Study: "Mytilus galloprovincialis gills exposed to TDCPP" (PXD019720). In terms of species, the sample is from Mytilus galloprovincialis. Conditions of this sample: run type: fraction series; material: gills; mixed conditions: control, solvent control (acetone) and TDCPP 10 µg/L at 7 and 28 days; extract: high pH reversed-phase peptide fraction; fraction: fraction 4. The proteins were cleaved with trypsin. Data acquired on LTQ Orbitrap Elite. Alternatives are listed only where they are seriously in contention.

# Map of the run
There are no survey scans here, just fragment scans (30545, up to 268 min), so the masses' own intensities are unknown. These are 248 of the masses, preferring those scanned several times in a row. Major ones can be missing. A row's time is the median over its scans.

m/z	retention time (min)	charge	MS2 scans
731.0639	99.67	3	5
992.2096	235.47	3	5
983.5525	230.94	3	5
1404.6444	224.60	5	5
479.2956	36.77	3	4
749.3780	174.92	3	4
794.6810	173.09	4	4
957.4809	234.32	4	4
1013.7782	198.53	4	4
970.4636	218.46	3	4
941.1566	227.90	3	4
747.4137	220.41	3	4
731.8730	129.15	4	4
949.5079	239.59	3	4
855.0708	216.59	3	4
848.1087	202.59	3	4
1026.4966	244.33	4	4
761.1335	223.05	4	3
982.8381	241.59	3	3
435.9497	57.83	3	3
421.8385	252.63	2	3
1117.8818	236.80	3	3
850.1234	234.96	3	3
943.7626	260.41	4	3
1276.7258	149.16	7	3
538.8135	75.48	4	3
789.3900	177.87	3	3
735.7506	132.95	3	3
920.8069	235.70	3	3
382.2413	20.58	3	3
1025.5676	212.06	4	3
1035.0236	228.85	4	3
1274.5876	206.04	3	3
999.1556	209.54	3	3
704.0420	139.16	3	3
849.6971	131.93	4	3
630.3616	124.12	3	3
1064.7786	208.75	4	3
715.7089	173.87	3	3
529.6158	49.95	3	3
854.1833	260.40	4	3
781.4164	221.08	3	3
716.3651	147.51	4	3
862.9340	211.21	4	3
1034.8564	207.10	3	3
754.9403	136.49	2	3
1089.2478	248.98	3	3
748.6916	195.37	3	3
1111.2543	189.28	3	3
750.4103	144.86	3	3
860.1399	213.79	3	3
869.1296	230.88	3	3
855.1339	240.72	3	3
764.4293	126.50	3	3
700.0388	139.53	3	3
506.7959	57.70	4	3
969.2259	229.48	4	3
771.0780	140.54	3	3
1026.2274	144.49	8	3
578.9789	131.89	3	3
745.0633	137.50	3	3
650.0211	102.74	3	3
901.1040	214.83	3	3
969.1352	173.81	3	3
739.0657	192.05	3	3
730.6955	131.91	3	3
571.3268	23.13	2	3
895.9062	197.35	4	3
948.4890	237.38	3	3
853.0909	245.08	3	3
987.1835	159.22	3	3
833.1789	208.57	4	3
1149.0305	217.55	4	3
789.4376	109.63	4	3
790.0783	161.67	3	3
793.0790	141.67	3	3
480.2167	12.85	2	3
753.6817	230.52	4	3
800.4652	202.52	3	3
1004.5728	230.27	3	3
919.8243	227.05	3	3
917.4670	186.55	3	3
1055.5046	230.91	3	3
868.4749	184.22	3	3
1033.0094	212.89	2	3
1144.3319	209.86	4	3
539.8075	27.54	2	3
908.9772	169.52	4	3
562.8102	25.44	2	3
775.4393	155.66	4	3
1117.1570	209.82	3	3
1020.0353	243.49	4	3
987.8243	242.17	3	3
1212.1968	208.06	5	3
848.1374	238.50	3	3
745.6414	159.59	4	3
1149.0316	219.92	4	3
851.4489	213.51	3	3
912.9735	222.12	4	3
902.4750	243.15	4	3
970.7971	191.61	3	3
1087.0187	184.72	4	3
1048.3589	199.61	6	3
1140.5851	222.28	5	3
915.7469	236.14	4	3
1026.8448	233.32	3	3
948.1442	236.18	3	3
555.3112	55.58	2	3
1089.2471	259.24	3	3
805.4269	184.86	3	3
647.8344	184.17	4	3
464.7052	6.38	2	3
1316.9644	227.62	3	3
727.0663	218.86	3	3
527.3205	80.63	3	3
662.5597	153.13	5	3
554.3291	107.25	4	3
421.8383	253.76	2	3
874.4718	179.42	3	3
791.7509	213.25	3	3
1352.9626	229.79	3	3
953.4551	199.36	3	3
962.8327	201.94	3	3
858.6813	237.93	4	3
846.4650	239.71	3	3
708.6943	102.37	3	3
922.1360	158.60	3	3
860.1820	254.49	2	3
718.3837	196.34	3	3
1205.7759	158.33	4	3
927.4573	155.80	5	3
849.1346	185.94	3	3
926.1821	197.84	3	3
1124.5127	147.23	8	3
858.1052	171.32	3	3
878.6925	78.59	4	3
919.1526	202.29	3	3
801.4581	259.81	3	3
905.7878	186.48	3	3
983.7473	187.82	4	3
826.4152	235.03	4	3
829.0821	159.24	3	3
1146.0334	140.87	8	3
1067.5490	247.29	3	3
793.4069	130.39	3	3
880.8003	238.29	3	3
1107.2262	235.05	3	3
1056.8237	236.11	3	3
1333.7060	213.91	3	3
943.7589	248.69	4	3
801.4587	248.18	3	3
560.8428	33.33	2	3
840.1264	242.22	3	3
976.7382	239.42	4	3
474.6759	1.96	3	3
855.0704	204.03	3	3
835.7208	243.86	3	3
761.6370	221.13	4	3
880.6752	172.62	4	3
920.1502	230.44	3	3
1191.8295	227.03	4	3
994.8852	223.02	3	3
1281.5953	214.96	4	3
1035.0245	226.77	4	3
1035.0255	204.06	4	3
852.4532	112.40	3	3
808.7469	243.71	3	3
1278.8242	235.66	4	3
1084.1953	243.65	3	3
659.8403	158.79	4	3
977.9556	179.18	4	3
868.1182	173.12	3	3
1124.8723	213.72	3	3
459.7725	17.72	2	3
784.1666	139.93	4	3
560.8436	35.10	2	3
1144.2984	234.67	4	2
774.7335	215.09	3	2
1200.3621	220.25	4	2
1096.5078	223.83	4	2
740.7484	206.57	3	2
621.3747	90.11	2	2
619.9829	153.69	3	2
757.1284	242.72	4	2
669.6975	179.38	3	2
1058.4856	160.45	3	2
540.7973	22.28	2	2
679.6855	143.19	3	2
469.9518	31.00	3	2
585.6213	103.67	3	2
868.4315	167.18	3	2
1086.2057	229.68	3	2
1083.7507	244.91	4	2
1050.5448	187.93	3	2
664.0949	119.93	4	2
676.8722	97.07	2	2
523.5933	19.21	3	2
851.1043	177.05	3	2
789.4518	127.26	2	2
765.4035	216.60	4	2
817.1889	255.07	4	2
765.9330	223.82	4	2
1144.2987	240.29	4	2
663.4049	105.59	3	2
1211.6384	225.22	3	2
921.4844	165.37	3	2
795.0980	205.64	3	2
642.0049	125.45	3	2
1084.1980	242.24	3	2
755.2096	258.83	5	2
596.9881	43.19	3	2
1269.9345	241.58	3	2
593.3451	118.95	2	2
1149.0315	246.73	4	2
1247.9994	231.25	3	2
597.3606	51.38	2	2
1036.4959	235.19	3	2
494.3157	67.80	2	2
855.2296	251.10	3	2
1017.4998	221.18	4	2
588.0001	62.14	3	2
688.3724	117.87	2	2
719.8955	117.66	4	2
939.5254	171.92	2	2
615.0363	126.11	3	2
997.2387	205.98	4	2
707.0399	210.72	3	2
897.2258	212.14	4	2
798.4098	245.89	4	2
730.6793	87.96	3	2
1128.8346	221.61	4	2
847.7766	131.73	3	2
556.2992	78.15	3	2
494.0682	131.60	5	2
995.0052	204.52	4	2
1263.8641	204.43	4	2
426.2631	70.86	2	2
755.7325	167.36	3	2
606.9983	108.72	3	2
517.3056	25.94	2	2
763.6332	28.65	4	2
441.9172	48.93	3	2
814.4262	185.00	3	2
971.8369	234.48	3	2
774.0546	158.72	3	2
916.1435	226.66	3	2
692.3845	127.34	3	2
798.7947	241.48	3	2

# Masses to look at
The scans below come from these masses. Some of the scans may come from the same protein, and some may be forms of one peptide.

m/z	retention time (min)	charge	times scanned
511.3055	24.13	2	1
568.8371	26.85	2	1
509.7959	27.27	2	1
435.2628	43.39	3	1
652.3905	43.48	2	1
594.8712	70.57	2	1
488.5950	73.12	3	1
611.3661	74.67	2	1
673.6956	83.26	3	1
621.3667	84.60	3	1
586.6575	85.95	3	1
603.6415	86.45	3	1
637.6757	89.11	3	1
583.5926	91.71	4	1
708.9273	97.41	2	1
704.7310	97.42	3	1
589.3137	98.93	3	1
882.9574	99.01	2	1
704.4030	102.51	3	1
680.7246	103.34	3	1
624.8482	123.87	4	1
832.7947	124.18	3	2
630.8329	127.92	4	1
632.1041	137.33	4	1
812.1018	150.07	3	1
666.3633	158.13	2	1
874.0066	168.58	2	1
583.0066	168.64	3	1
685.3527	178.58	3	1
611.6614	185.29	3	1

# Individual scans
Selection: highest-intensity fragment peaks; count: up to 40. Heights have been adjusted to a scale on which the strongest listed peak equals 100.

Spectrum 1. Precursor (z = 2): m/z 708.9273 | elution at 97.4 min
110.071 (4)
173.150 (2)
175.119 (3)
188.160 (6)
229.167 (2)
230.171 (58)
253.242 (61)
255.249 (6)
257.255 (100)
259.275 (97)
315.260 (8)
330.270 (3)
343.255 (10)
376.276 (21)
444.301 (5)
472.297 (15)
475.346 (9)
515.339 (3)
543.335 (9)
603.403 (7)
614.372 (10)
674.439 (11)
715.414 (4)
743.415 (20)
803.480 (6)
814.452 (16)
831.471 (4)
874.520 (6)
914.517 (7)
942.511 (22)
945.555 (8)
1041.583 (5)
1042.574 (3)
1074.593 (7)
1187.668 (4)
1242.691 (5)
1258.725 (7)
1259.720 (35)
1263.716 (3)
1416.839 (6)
Leading candidate: (tmt)-LEAAEAQVK(tmt) - 0.99
Protein: a variant or close relative of Tropomyosin (P91958)
What each peak is:
  230.171 intact tag
  315.260 a1
  343.255 b1
  376.276 y1
  444.301 a2
  472.297 b2
  475.346 y2
  515.339 a3
  543.335 b3
  603.403 y3
  614.372 b4
  674.439 y4
  715.414 a5
  743.415 b5
  803.480 y5
  814.452 b6
  874.520 y6
  914.517 a7
  942.511 b7
  945.555 y7
  1041.583 b8
  1074.593 y8
  1416.839 p

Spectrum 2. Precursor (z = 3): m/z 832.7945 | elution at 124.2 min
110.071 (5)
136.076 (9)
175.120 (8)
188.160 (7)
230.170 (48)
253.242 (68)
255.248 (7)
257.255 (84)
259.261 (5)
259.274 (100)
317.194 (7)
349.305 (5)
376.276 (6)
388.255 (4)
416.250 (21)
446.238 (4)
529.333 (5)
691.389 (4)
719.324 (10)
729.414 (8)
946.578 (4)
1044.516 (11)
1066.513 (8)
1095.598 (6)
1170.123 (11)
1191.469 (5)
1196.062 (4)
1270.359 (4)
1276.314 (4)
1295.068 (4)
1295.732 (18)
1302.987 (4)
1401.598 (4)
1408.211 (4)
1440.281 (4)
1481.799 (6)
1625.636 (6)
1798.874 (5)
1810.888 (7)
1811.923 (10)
Leading candidate: (tmt)-WIAEEADK(tmt)K(tmt)YEEAAR - 0.99
Protein: Tropomyosin (P91958)
What each peak is:
  136.076 immonium Y
  175.120 y1
  230.170 intact tag
  317.194 y3
  388.255 a1
  416.250 b1
  446.238 y4
  529.333 b2
  729.414 b4
  1044.516 b7
  1095.598 y7

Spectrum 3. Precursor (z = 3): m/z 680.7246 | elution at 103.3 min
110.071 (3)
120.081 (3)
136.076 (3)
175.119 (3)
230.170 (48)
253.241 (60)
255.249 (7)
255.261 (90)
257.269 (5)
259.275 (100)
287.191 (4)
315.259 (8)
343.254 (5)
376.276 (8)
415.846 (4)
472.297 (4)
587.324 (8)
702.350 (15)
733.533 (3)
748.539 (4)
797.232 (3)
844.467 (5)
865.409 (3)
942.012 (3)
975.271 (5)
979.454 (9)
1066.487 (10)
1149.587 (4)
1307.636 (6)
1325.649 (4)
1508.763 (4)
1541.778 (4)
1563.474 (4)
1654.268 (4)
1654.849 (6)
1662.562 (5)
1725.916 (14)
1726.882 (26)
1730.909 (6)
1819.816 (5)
Leading candidate: (tmt)-IEDDYNSLQK(tmt)K(tmt) - 0.99
Protein: Tropomyosin (P91958)
What each peak is:
  136.076 immonium Y
  230.170 intact tag
  315.259 a1
  343.254 b1
  376.276 y1
  472.297 b2
  587.324 b3
  702.350 b4
  733.533 y2
  865.409 b5
  979.454 b6
  1066.487 b7
  1307.636 b9

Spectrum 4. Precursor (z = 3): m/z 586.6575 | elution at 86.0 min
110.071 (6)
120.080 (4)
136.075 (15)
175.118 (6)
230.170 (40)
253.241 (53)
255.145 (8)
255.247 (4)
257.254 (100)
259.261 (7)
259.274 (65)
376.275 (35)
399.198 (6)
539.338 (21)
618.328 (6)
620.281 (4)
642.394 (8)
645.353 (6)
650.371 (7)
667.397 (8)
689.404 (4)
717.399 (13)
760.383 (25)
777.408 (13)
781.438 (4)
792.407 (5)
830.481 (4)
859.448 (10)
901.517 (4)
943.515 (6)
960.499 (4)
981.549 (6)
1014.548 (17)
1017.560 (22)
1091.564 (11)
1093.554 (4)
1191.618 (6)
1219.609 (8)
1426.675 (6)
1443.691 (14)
Leading candidate: (tmt)-FREDVTNQYK(tmt) - 0.99
Protein: protein-glutamine gamma-glutamyltransferase (AM593_04064, A0A3L5TTZ8)
What each peak is:
  120.080 immonium F
  136.075 immonium Y
  230.170 intact tag
  376.275 y1
  539.338 y2
  645.353 b3-17
  650.371 y3-17
  667.397 y3
  760.383 b4-17
  777.408 b4
  781.438 y4
  859.448 b5-17
  960.499 b6-17
  981.549 y6
  1091.564 b7

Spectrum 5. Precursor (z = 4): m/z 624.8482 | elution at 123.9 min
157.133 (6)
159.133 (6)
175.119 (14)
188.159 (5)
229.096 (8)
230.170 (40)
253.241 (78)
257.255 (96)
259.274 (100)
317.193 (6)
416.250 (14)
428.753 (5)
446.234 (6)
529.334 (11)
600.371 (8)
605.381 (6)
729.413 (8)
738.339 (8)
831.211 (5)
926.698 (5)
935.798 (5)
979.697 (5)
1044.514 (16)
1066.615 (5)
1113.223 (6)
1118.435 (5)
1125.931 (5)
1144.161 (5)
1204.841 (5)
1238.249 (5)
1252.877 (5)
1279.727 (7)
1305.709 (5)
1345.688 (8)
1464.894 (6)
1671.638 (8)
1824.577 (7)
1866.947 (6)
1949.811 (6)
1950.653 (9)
Same neutral mass as scan 2, at another charge and at about the same time. The peaks in common include that scan's b1, b2, b4, b7, y1, y3 and y4.
Leading candidate: (tmt)-WIAEEADK(tmt)K(tmt)YEEAAR - 0.99
Protein: Tropomyosin (P91958)
What each peak is:
  175.119 y1
  230.170 intact tag
  317.193 y3
  416.250 b1
  446.234 y4
  529.334 b2
  600.371 b3
  729.413 b4
  738.339 y6
  1044.514 b7

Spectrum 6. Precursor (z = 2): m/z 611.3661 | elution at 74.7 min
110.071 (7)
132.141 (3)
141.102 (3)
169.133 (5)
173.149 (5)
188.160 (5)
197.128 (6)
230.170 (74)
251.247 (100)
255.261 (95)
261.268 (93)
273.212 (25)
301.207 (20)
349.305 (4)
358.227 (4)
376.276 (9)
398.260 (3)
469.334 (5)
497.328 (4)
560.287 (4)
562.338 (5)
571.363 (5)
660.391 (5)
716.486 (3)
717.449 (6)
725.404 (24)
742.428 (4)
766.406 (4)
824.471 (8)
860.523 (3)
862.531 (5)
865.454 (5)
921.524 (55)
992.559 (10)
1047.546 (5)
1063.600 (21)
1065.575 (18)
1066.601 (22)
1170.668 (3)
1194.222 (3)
Leading candidate: (tmt)-APVYK(tmt)GE - 0.45; or none of these - 0.55
Protein: Methylglutaconyl-CoA hydratase (MGAL_10B074848, A0A8B6DNE4), if the peptide is right
What each peak is:
  230.170 intact tag
  273.212 a1
  301.207 b1
  398.260 b2
  469.334 a3
  497.328 b3
  562.338 y3
  660.391 b4
  717.449 int(PVYK(tmt))
  725.404 y4
  824.471 y5
  921.524 y6

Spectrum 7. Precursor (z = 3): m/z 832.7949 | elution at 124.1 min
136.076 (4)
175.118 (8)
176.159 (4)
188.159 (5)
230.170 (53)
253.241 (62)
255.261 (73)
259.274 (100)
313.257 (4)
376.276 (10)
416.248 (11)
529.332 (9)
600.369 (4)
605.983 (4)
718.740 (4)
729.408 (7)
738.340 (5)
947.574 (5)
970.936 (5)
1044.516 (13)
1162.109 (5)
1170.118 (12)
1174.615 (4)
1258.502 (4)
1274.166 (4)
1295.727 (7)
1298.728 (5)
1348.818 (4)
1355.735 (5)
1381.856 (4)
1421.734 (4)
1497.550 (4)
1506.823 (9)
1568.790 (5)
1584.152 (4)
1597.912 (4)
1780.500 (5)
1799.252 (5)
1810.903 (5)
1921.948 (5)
Same neutral mass as scan 5, at another charge and at about the same time. Shared peaks include scan 5's b1, b2, b3, b4, b7, y1 and y6.
Leading candidate: (tmt)-WIAEEADK(tmt)K(tmt)YEEAAR - 0.90
Protein: Tropomyosin (P91958)
What each peak is:
  136.076 immonium Y
  175.118 y1
  230.170 intact tag
  416.248 b1
  529.332 b2
  600.369 b3
  729.408 b4
  738.340 y6
  1044.516 b7

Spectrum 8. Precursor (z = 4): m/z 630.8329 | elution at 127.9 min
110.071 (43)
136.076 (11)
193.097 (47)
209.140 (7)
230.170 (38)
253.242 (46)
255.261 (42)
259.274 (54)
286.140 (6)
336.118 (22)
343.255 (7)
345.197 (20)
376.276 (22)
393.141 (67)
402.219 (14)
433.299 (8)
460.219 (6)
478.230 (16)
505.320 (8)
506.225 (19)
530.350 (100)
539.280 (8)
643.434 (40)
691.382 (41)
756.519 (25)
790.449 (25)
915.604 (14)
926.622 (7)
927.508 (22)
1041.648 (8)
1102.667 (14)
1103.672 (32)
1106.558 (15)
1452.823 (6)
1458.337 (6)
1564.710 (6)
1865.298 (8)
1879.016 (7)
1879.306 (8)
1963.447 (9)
Leading candidate: (tmt)-GDHGSDGGGLDLGIIHVGEEK(tmt) - 0.90
Protein: Hydrocephalus-inducing protein (MGAL_10B001985, A0A8B6ER63)
What each peak is:
  110.071 immonium H
  230.170 intact tag
  286.140 int(GLD)
  376.276 y1
  402.219 b2
  505.320 y2
  539.280 b3
  691.382 y4
  790.449 y5
  927.508 y6

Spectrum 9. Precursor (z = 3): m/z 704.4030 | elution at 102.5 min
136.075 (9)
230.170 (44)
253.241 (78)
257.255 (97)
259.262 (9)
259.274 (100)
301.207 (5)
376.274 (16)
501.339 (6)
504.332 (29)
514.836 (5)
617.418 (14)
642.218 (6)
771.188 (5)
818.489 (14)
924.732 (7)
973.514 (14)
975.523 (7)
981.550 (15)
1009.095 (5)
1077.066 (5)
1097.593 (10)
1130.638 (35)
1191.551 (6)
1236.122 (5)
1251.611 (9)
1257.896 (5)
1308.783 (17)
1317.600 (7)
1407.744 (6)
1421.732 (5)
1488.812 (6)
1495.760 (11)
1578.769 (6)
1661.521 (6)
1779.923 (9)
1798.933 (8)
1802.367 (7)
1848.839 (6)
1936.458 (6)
Leading candidate: (tmt)-AK(tmt)IEDDYNSLQK(tmt) - 0.99
Protein: Tropomyosin (P91958)
What each peak is:
  136.075 immonium Y
  230.170 intact tag
  301.207 b1
  376.274 y1
  504.332 y2
  617.418 y3
  818.489 y5
  981.550 y6
  1130.638 b6
  1407.744 b8

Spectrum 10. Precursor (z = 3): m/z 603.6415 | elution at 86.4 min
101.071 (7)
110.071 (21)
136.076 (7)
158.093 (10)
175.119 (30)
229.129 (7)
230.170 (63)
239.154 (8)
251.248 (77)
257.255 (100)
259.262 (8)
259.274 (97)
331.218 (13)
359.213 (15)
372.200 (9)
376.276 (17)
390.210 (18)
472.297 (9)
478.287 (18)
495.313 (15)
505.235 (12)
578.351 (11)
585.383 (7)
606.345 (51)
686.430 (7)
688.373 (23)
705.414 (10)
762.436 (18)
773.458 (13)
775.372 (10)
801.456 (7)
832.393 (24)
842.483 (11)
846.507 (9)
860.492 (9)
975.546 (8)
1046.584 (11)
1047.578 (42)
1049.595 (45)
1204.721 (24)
Leading candidate: (tmt)-TFQVGSQGGGGVDTGGR - 0.99
Protein: Adducin (MGAL_10B092214, A0A8B6HF54)
What each peak is:
  101.071 immonium Q
  158.093 y1-17
  175.119 y1
  230.170 intact tag
  331.218 b1
  372.200 y4-18
  390.210 y4
  478.287 b2
  505.235 y5
  578.351 a3
  606.345 b3
  705.414 b4
  762.436 b5
  775.372 y9
  832.393 y10

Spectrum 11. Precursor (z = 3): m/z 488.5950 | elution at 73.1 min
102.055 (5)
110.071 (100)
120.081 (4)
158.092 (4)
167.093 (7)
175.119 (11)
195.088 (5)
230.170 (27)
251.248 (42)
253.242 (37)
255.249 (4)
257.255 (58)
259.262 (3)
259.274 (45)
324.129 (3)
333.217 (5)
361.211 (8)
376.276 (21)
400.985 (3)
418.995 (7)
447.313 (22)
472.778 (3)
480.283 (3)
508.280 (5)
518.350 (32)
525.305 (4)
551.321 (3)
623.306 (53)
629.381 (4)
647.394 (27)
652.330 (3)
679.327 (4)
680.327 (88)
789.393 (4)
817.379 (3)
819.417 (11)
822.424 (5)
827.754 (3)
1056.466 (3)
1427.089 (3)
Leading candidate: (tmt)-MFDGHEAAK(tmt) - 0.99
Protein: Methylglutaconyl-CoA hydratase (MGAL_10B074848, A0A8B6DNE4)
What each peak is:
  102.055 immonium E
  110.071 immonium H
  120.081 immonium F
  167.093 int(GH-28)
  195.088 int(GH)
  230.170 intact tag
  324.129 int(GHE)
  333.217 a1
  361.211 b1
  376.276 y1
  447.313 y2
  480.283 a2
  508.280 b2
  518.350 y3
  623.306 b3
  629.381 y4-18
  647.394 y4
  652.330 a4
  680.327 b4
  789.393 a5
  817.379 b5

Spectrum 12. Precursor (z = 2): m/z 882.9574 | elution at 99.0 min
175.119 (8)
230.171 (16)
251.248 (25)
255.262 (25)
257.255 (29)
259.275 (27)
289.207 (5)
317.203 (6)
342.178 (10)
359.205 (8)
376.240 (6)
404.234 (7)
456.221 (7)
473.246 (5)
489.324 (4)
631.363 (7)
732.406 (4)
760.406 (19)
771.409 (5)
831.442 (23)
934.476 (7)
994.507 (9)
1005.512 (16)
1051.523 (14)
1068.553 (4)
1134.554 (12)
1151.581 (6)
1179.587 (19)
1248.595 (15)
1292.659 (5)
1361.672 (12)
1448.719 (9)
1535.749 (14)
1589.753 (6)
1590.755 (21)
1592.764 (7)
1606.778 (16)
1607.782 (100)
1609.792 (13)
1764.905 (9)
Leading candidate: (tmt)-SSLNEAYGQINPSR - 0.99
Protein: Heterogeneous nuclear ribonucleoprotein F/H (MGAL_10B079349, A0A8B6DV60)
What each peak is:
  175.119 y1
  230.171 intact tag
  289.207 a1
  317.203 b1
  342.178 y3-17
  359.205 y3
  376.240 a2
  404.234 b2
  456.221 y4-17
  473.246 y4
  489.324 a3
  631.363 b4
  732.406 a5
  760.406 b5
  771.409 y7
  831.442 b6
  934.476 y8
  994.507 b7
  1005.512 y9
  1051.523 b8
  1134.554 y10
  1179.587 b9
  1248.595 y11
  1292.659 b10
  1361.672 y12
  1448.719 y13
  1764.905 p

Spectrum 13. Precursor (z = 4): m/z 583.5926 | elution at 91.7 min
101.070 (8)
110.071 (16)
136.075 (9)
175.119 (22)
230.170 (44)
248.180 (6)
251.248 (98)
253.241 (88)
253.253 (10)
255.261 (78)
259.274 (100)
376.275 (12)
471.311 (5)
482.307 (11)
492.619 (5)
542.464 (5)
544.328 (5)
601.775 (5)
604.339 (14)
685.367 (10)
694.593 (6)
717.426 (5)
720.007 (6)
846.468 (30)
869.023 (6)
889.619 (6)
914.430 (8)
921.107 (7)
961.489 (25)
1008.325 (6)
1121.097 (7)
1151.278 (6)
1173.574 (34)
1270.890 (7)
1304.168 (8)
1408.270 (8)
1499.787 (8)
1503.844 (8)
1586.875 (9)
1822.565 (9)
Leading candidate: (tmt)-VDK(tmt)K(tmt)PDDELSLQTR - 0.90
Protein: Hydrocephalus-inducing protein (MGAL_10B001985, A0A8B6ER63)
What each peak is:
  101.070 immonium Q
  175.119 y1
  230.170 intact tag
  604.339 y5
  717.426 y6
  846.468 y7
  961.489 y8
  1173.574 y10

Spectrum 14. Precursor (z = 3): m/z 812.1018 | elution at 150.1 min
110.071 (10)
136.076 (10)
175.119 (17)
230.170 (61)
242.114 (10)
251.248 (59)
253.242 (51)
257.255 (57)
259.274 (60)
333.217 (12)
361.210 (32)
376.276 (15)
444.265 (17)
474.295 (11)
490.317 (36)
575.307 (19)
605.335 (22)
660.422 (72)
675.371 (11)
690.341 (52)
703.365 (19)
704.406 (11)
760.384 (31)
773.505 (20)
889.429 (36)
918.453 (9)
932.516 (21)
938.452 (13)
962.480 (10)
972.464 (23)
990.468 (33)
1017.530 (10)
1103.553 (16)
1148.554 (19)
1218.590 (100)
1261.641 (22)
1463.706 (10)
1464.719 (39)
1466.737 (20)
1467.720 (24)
Leading candidate: (tmt)-VDMQGETIDPGSTTLGINK(tmt) - 0.99
Protein: Adducin (MGAL_10B092214, A0A8B6HF54)
What each peak is:
  230.170 intact tag
  242.114 int(PGS)
  376.276 y1
  444.265 b2
  490.317 y2
  575.307 b3
  660.422 y4
  675.371 a4
  703.365 b4
  760.384 b5
  773.505 y5
  889.429 b6
  962.480 a7
  972.464 b7-18
  990.468 b7
  1103.553 b8
  1218.590 b9

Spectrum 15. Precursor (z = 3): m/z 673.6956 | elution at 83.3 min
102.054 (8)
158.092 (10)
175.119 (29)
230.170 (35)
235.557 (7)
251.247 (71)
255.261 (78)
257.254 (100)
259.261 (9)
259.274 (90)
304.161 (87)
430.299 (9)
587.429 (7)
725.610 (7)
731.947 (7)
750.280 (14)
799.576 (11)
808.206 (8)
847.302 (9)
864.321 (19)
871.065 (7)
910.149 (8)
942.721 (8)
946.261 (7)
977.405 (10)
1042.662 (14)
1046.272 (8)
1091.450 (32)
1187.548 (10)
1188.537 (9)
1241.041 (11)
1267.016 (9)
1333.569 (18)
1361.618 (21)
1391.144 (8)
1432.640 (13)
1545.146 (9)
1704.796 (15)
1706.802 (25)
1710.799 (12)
Leading candidate: (tmt)-K(tmt)VLENLNC(cam)GNDER - 0.99
Protein: Tropomyosin (P91958)
What each peak is:
  102.054 immonium E
  158.092 y1-17
  175.119 y1
  230.170 intact tag
  304.161 y2
  587.429 b1
  750.280 y6
  799.576 b3
  847.302 y7-17
  864.321 y7
  977.405 y8
  1042.662 b5
  1091.450 y9
  1333.569 y11
  1432.640 y12

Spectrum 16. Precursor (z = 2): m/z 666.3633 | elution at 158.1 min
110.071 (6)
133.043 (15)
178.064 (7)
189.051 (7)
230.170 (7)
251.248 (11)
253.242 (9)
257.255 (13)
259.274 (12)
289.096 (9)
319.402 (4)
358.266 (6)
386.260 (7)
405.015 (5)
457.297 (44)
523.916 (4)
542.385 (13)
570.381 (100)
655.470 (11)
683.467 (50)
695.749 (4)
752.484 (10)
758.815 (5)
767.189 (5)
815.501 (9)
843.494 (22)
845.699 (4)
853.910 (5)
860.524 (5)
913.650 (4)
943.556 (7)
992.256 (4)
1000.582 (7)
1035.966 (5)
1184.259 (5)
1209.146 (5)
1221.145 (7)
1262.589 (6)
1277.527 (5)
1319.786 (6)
Leading candidate: (tmt)-GVALIC(cam)QLND - 0.95
Protein: Uncharacterized protein (MGAL_10B081893, A0A8B6C383)
What each peak is:
  133.043 immonium C(cam)
  230.170 intact tag
  289.096 int(C(cam)Q)
  358.266 a2
  386.260 b2
  457.297 b3
  542.385 a4
  570.381 b4
  655.470 a5
  683.467 b5
  815.501 a6
  843.494 b6

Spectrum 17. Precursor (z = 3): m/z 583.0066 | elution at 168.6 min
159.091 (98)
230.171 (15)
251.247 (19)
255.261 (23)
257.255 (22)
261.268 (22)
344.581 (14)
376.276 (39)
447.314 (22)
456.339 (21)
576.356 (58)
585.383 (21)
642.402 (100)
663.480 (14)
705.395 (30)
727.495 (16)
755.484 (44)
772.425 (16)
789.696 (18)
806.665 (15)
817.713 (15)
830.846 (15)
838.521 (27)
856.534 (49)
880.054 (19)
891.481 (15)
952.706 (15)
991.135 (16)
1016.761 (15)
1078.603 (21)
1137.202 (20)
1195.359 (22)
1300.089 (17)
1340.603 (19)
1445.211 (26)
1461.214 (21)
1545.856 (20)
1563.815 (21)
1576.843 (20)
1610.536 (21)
Leading candidate: (tmt)-ILEGITWEEAK(tmt) - 0.99
Protein: Adducin (MGAL_10B092214, A0A8B6HF54)
What each peak is:
  159.091 immonium W
  230.171 intact tag
  376.276 y1
  447.314 y2
  456.339 b2
  576.356 y3
  585.383 b3
  642.402 b4
  705.395 y4
  727.495 a5
  755.484 b5
  838.521 b6-18
  856.534 b6
  891.481 y5

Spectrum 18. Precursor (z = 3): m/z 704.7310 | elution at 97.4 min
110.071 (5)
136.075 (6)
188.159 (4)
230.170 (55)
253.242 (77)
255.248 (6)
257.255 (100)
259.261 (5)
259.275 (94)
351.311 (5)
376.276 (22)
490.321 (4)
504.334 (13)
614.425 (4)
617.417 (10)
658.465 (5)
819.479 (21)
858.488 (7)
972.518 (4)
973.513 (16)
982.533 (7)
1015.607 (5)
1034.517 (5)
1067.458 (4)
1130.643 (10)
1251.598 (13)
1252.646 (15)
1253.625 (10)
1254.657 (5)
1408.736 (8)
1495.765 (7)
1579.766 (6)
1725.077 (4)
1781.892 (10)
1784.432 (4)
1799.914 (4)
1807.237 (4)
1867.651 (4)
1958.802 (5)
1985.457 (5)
Relative to scan 9, this peptide measures about 0.98 Da heavier. The peaks in common include that scan's b6, y1, y2 and y3. Shifted by that mass: that scan's b8 to 1408.736, y5 to 819.479, y6 to 982.533.
Leading candidate: (tmt)-AK(tmt)IEDDYN(deam)SLQK(tmt) - 0.99
Protein: Tropomyosin (P91958)
What each peak is:
  136.075 immonium Y
  230.170 intact tag
  376.276 y1
  504.334 y2
  617.417 y3
  658.465 b2
  819.479 y5
  982.533 y6
  1130.643 b6
  1408.736 b8
  1495.765 b9

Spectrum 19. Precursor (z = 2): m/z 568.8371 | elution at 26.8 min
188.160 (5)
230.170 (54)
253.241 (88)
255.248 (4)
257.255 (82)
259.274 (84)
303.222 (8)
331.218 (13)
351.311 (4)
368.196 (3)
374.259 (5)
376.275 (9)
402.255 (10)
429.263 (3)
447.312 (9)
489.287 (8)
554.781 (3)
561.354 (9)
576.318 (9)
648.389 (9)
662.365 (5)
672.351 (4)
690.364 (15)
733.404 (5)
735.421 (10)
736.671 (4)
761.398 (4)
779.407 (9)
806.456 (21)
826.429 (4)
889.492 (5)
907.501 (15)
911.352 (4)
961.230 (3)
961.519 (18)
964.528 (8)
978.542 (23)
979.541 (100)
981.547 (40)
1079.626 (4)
Leading candidate: (tmt)-TASSNAK(tmt) - 0.99
Protein: Methylglutaconyl-CoA hydratase (MGAL_10B074848, A0A8B6DNE4)
What each peak is:
  230.170 intact tag
  303.222 a1
  331.218 b1
  374.259 a2
  376.275 y1
  402.255 b2
  447.312 y2
  489.287 b3
  561.354 y3
  576.318 b4
  648.389 y4
  662.365 a5
  672.351 b5-18
  690.364 b5
  733.404 a6
  735.421 y5
  761.398 b6
  806.456 y6

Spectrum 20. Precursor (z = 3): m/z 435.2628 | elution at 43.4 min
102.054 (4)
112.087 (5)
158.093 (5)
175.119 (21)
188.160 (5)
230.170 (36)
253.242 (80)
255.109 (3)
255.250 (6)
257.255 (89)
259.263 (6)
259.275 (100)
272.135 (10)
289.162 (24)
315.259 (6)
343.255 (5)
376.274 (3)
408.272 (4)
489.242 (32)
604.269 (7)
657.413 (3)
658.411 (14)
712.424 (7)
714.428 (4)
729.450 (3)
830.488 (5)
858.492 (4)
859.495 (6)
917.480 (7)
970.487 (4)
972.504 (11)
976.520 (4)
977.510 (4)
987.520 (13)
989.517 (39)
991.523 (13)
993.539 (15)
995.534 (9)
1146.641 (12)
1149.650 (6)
Leading candidate: (tmt)-LK(tmt)DAENR - 0.99
Protein: Tropomyosin (P91958)
What each peak is:
  102.054 immonium E
  112.087 immonium R-17
  158.093 y1-17
  175.119 y1
  230.170 intact tag
  272.135 y2-17
  289.162 y2
  315.259 a1
  343.255 b1
  408.272 b3^2
  489.242 y4
  604.269 y5

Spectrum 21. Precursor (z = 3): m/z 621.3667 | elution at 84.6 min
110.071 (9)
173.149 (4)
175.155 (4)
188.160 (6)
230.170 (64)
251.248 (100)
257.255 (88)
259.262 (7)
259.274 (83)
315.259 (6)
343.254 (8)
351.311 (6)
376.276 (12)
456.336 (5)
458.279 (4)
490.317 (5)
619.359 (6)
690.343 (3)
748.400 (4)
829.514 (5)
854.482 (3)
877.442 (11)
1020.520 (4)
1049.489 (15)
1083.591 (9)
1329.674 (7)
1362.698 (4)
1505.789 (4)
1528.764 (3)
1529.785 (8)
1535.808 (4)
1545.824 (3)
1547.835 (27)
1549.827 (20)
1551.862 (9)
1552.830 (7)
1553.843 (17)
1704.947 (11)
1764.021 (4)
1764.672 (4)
Leading candidate: (tmt)-LLK(tmt)GDEEENK(tmt) - 0.90
Protein: Hydrocephalus-inducing protein (MGAL_10B001985, A0A8B6ER63)
What each peak is:
  230.170 intact tag
  315.259 a1
  343.254 b1
  376.276 y1
  456.336 b2
  490.317 y2
  619.359 y3
  748.400 y4
  877.442 y5
  1049.489 y7

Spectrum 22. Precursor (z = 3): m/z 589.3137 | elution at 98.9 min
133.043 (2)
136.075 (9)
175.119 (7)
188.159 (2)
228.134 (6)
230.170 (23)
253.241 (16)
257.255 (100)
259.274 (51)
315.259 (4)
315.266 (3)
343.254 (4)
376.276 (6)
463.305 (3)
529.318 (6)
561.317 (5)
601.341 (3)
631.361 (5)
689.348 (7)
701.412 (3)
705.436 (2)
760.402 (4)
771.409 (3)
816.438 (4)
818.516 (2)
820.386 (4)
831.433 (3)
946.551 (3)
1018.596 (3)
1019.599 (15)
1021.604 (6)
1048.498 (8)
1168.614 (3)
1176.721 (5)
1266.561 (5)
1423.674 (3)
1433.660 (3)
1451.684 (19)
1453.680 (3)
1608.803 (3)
Leading candidate: (tmt)-SSLNEAYGQINPSR via the M+1 peak - 0.55; or none of these - 0.45
Protein: Heterogeneous nuclear ribonucleoprotein F/H (MGAL_10B079349, A0A8B6DV60), if the peptide is right
What each peak is:
  136.075 immonium Y
  175.119 y1
  230.170 intact tag
  631.361 b4
  760.402 b5
  771.409 y7
  831.433 b6

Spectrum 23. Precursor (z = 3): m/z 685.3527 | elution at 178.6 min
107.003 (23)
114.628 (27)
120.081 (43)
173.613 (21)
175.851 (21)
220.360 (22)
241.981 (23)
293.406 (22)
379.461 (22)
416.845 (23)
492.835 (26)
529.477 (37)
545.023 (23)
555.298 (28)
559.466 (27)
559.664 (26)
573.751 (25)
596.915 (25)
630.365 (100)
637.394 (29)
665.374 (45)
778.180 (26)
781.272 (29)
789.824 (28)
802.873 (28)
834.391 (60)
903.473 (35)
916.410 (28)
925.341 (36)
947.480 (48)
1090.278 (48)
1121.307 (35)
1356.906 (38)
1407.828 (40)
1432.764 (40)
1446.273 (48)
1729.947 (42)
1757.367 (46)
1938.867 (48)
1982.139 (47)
Leading candidate: (tmt)-SVVDFGC(cam)ILNDTEVTR - 0.60; or none of these - 0.40
Protein: Hydrocephalus-inducing protein (MGAL_10B001985, A0A8B6ER63), if the peptide is right
What each peak is:
  120.081 immonium F
  630.365 b4
  834.391 y7
  947.480 y8

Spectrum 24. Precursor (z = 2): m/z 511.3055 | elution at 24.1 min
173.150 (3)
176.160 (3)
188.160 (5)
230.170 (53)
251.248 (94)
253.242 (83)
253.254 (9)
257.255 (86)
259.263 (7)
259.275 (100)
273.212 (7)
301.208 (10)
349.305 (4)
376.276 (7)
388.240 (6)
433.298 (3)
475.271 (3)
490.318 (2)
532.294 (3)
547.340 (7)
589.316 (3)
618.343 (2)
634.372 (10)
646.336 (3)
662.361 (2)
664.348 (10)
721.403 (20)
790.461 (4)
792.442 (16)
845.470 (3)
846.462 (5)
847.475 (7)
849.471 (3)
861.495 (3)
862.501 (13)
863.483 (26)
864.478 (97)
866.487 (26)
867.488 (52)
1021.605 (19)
Leading candidate: (tmt)-ASSGGGK(tmt) - 0.90
Protein: Uncharacterized protein (MGAL_10B081893, A0A8B6C383)
What each peak is:
  230.170 intact tag
  273.212 a1
  301.208 b1
  376.276 y1
  388.240 b2
  433.298 y2
  475.271 b3
  490.318 y3
  532.294 b4
  547.340 y4
  589.316 b5
  618.343 a6
  634.372 y5
  646.336 b6
  721.403 y6
  1021.605 p

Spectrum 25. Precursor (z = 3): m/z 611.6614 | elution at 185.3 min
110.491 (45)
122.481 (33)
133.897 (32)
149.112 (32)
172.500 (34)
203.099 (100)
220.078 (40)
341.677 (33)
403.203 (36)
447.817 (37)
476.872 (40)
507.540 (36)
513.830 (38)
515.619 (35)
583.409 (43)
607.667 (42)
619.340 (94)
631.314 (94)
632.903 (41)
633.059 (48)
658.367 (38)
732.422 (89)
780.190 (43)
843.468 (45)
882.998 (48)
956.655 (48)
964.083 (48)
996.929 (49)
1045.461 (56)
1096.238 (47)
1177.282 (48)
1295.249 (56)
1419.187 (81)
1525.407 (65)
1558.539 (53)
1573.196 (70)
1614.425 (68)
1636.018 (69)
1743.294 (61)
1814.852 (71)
Leading candidate: (tmt)-FQNLEELVLDNNR - 0.90
Protein: Leucine-rich melanocyte differentiation-associated protein (MGAL_10B002644, A0A8B6DJN7)
What each peak is:
  403.203 y3
  619.340 b3
  631.314 y5
  732.422 b4
  843.468 y7

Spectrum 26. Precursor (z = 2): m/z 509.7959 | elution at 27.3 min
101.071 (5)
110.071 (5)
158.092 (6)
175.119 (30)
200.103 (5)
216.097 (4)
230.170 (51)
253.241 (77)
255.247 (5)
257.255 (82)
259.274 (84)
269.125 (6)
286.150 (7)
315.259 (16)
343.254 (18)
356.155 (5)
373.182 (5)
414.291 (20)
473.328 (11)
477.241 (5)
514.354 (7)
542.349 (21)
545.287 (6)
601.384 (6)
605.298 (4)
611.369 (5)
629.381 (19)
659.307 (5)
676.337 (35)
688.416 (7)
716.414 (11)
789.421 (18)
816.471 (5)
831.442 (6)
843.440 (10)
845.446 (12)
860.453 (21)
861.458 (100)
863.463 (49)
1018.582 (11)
Leading candidate: (tmt)-IAQSSQR - 0.99
Protein: Hydrocephalus-inducing protein (MGAL_10B001985, A0A8B6ER63)
What each peak is:
  101.071 immonium Q
  158.092 y1-17
  175.119 y1
  230.170 intact tag
  286.150 y2-17
  315.259 a1
  343.254 b1
  373.182 y3-17
  414.291 b2
  477.241 y4
  514.354 a3
  542.349 b3
  601.384 a4
  605.298 y5
  611.369 b4-18
  629.381 b4
  659.307 y6-17
  676.337 y6
  688.416 a5
  716.414 b5
  1018.582 p

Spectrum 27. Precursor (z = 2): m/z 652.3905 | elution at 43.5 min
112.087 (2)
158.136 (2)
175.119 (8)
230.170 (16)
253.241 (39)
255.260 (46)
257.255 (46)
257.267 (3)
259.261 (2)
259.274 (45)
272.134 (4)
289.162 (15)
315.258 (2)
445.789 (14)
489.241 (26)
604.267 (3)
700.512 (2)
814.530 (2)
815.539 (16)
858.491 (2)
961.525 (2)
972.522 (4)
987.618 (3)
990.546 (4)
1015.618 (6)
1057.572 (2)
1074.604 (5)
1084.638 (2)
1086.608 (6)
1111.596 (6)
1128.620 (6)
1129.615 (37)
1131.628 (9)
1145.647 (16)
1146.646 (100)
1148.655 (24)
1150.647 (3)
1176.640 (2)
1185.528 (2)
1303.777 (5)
Same neutral mass as scan 20, at another charge and at about the same time. Recurring here: that scan's y1, y2, y4 and y5.
Leading candidate: (tmt)-LK(tmt)DAENR - 0.99
Protein: Tropomyosin (P91958)
What each peak is:
  112.087 immonium R-17
  175.119 y1
  230.170 intact tag
  272.134 y2-17
  289.162 y2
  315.258 a1
  489.241 y4
  604.267 y5
  700.512 b2
  815.539 b3
  961.525 y6
  987.618 a5
  1015.618 b5
  1303.777 p

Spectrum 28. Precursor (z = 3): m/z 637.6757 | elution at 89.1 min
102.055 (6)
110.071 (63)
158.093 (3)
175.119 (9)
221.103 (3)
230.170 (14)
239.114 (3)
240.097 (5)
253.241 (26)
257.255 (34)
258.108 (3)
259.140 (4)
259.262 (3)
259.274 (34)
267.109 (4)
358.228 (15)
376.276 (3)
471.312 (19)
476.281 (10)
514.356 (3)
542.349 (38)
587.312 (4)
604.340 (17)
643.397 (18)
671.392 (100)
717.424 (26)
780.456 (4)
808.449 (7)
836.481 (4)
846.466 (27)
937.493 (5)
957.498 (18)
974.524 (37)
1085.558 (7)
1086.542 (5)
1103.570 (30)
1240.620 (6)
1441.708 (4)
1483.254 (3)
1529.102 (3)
Leading candidate: (tmt)-QIAEHEQEIQSLTR - 0.99
Protein: Tropomyosin (P91958)
What each peak is:
  102.055 immonium E
  110.071 immonium H
  158.093 y1-17
  175.119 y1
  230.170 intact tag
  239.114 int(EH-28)
  240.097 int(EQ-18)
  258.108 int(EQ)
  259.140 y2-17
  267.109 int(EH)
  358.228 b1
  471.312 b2
  476.281 y4
  514.356 a3
  542.349 b3
  587.312 y5-17
  604.340 y5
  643.397 a4
  671.392 b4
  717.424 y6
  780.456 a5
  808.449 b5
  846.466 y7
  937.493 b6
  957.498 y8-17
  974.524 y8
  1085.558 y9-18
  1086.542 y9-17
  1103.570 y9
  1240.620 y10

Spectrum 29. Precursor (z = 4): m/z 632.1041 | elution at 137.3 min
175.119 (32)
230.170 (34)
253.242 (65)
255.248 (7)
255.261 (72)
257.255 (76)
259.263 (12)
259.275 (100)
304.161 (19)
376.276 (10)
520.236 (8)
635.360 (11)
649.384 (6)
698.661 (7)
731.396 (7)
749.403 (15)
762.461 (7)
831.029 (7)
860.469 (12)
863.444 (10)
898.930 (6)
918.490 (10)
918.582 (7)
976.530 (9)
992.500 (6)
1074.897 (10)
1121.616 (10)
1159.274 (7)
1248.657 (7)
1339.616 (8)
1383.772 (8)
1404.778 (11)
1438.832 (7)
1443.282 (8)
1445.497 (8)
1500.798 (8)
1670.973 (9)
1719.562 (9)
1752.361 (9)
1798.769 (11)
Leading candidate: (tmt)-K(tmt)ISMLEEDIMK(tmt)SEER - 0.90
Protein: Tropomyosin (P91958)
What each peak is:
  175.119 y1
  230.170 intact tag
  304.161 y2
  520.236 y4
  860.469 y5-17
  918.582 b4
  1121.616 y7
  1404.778 b8

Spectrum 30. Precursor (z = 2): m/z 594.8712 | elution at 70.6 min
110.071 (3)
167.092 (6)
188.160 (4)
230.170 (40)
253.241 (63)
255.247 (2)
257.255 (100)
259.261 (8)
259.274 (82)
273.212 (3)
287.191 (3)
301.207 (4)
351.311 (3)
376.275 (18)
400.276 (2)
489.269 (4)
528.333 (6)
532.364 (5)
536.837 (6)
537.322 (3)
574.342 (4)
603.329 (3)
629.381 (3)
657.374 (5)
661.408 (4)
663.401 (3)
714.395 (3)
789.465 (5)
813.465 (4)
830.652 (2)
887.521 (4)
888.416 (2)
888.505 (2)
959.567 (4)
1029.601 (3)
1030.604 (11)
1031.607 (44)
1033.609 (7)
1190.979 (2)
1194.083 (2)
Leading candidate: (tmt)-GLQEGVK(tmt) - 0.90
Protein: BRO1 domain-containing protein (MGAL_10B054977, A0A8B6FYY2)
What each peak is:
  230.170 intact tag
  287.191 b1
  376.275 y1
  400.276 b2
  528.333 b3
  532.364 y3
  629.381 a4
  657.374 b4
  661.408 y4
  714.395 b5
  789.465 y5
  813.465 b6

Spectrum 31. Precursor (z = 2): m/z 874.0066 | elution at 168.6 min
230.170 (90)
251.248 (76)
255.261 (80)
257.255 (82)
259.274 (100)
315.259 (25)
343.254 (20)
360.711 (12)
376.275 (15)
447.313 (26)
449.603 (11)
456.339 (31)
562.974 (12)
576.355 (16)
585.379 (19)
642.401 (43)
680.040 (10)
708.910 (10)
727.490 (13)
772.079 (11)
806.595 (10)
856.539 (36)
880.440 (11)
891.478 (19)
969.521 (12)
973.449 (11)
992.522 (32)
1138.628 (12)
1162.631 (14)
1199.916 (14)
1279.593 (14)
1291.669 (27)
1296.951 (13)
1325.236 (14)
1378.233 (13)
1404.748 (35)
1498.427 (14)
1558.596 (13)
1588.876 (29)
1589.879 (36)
The same neutral mass as scan 17, at another charge and at about the same time. Shared peaks include scan 17's b2, b3, b4, b6, y1, y2, y3 and y5.
Leading candidate: (tmt)-ILEGITWEEAK(tmt) - 0.99
Protein: Adducin (MGAL_10B092214, A0A8B6HF54)
What each peak is:
  230.170 intact tag
  315.259 a1
  343.254 b1
  376.275 y1
  447.313 y2
  456.339 b2
  576.355 y3
  585.379 b3
  642.401 b4
  856.539 b6
  891.478 y5
  992.522 y6
  1162.631 y8
  1291.669 y9
  1404.748 y10

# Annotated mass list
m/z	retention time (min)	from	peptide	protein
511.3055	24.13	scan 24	(tmt)-ASSGGGK(tmt)	Uncharacterized protein (A0A8B6C383)
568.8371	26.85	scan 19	(tmt)-TASSNAK(tmt)	Methylglutaconyl-CoA hydratase (A0A8B6DNE4)
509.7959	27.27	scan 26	(tmt)-IAQSSQR	Hydrocephalus-inducing protein (A0A8B6ER63)
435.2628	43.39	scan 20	(tmt)-LK(tmt)DAENR	Tropomyosin (P91958)
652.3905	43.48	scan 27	(tmt)-LK(tmt)DAENR	Tropomyosin (P91958)
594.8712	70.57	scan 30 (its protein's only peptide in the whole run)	(tmt)-GLQEGVK(tmt)	BRO1 domain-containing protein (A0A8B6FYY2) (rests on one peptide)
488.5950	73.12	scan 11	(tmt)-MFDGHEAAK(tmt)	Methylglutaconyl-CoA hydratase (A0A8B6DNE4)
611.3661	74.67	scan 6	(tmt)-APVYK(tmt)GE (only a guess)	Methylglutaconyl-CoA hydratase (A0A8B6DNE4), if the peptide is right
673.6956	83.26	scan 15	(tmt)-K(tmt)VLENLNC(cam)GNDER	Tropomyosin (P91958)
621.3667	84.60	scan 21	(tmt)-LLK(tmt)GDEEENK(tmt)	Hydrocephalus-inducing protein (A0A8B6ER63)
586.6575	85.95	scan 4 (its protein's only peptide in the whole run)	(tmt)-FREDVTNQYK(tmt)	protein-glutamine gamma-glutamyltransferase (A0A3L5TTZ8) (rests on one peptide)
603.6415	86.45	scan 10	(tmt)-TFQVGSQGGGGVDTGGR	Adducin (A0A8B6HF54)
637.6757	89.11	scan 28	(tmt)-QIAEHEQEIQSLTR	Tropomyosin (P91958)
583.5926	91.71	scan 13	(tmt)-VDK(tmt)K(tmt)PDDELSLQTR	Hydrocephalus-inducing protein (A0A8B6ER63)
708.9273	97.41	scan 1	(tmt)-LEAAEAQVK(tmt)	a variant or close relative of Tropomyosin (P91958)
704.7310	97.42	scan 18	(tmt)-AK(tmt)IEDDYN(deam)SLQK(tmt)	Tropomyosin (P91958)
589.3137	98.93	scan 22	(tmt)-SSLNEAYGQINPSR via the M+1 peak (uncertain)	Heterogeneous nuclear ribonucleoprotein F/H (A0A8B6DV60), if the peptide is right
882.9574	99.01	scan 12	(tmt)-SSLNEAYGQINPSR	Heterogeneous nuclear ribonucleoprotein F/H (A0A8B6DV60)
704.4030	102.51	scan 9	(tmt)-AK(tmt)IEDDYNSLQK(tmt)	Tropomyosin (P91958)
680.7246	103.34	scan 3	(tmt)-IEDDYNSLQK(tmt)K(tmt)	Tropomyosin (P91958)
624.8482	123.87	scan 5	(tmt)-WIAEEADK(tmt)K(tmt)YEEAAR	Tropomyosin (P91958)
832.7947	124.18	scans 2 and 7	(tmt)-WIAEEADK(tmt)K(tmt)YEEAAR	Tropomyosin (P91958)
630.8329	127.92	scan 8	(tmt)-GDHGSDGGGLDLGIIHVGEEK(tmt)	Hydrocephalus-inducing protein (A0A8B6ER63)
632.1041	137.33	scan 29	(tmt)-K(tmt)ISMLEEDIMK(tmt)SEER	Tropomyosin (P91958)
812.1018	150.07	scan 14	(tmt)-VDMQGETIDPGSTTLGINK(tmt)	Adducin (A0A8B6HF54)
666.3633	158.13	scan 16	(tmt)-GVALIC(cam)QLND	Uncharacterized protein (A0A8B6C383)
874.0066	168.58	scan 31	(tmt)-ILEGITWEEAK(tmt)	Adducin (A0A8B6HF54)
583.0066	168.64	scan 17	(tmt)-ILEGITWEEAK(tmt)	Adducin (A0A8B6HF54)
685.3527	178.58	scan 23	(tmt)-SVVDFGC(cam)ILNDTEVTR (uncertain)	Hydrocephalus-inducing protein (A0A8B6ER63), if the peptide is right
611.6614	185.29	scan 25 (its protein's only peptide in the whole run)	(tmt)-FQNLEELVLDNNR	Leucine-rich melanocyte differentiation-associated protein (A0A8B6DJN7) (rests on one peptide)

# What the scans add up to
- Scans 1, 2, 3, 5, 7, 9, 15, 18, 20, 27, 28 and 29: 8 peptides of Tropomyosin (P91958) or of its close relatives.
- Scans 8, 13, 21 and 26: 4 peptides of Hydrocephalus-inducing protein (MGAL_10B001985, A0A8B6ER63). These scans cover residues 38-47, 1060-1073, 1869-1875 and 3115-3135 of its 3293 residues. Scan 23 may belong here too.
- Scans 10, 14, 17 and 31: 3 peptides of Adducin (MGAL_10B092214, A0A8B6HF54). These scans cover residues 186-204, 336-352 and 522-532 of its 956 residues.
- Scans 11 and 19: 2 peptides of Methylglutaconyl-CoA hydratase (MGAL_10B074848, A0A8B6DNE4). These scans cover residues 162-168 and 206-214 of its 303 residues. Scan 6 may belong here too.
- Scans 16 and 24: 2 peptides of Uncharacterized protein (MGAL_10B081893, A0A8B6C383). These scans cover residues 230-236 and 508-517 of its 517 residues.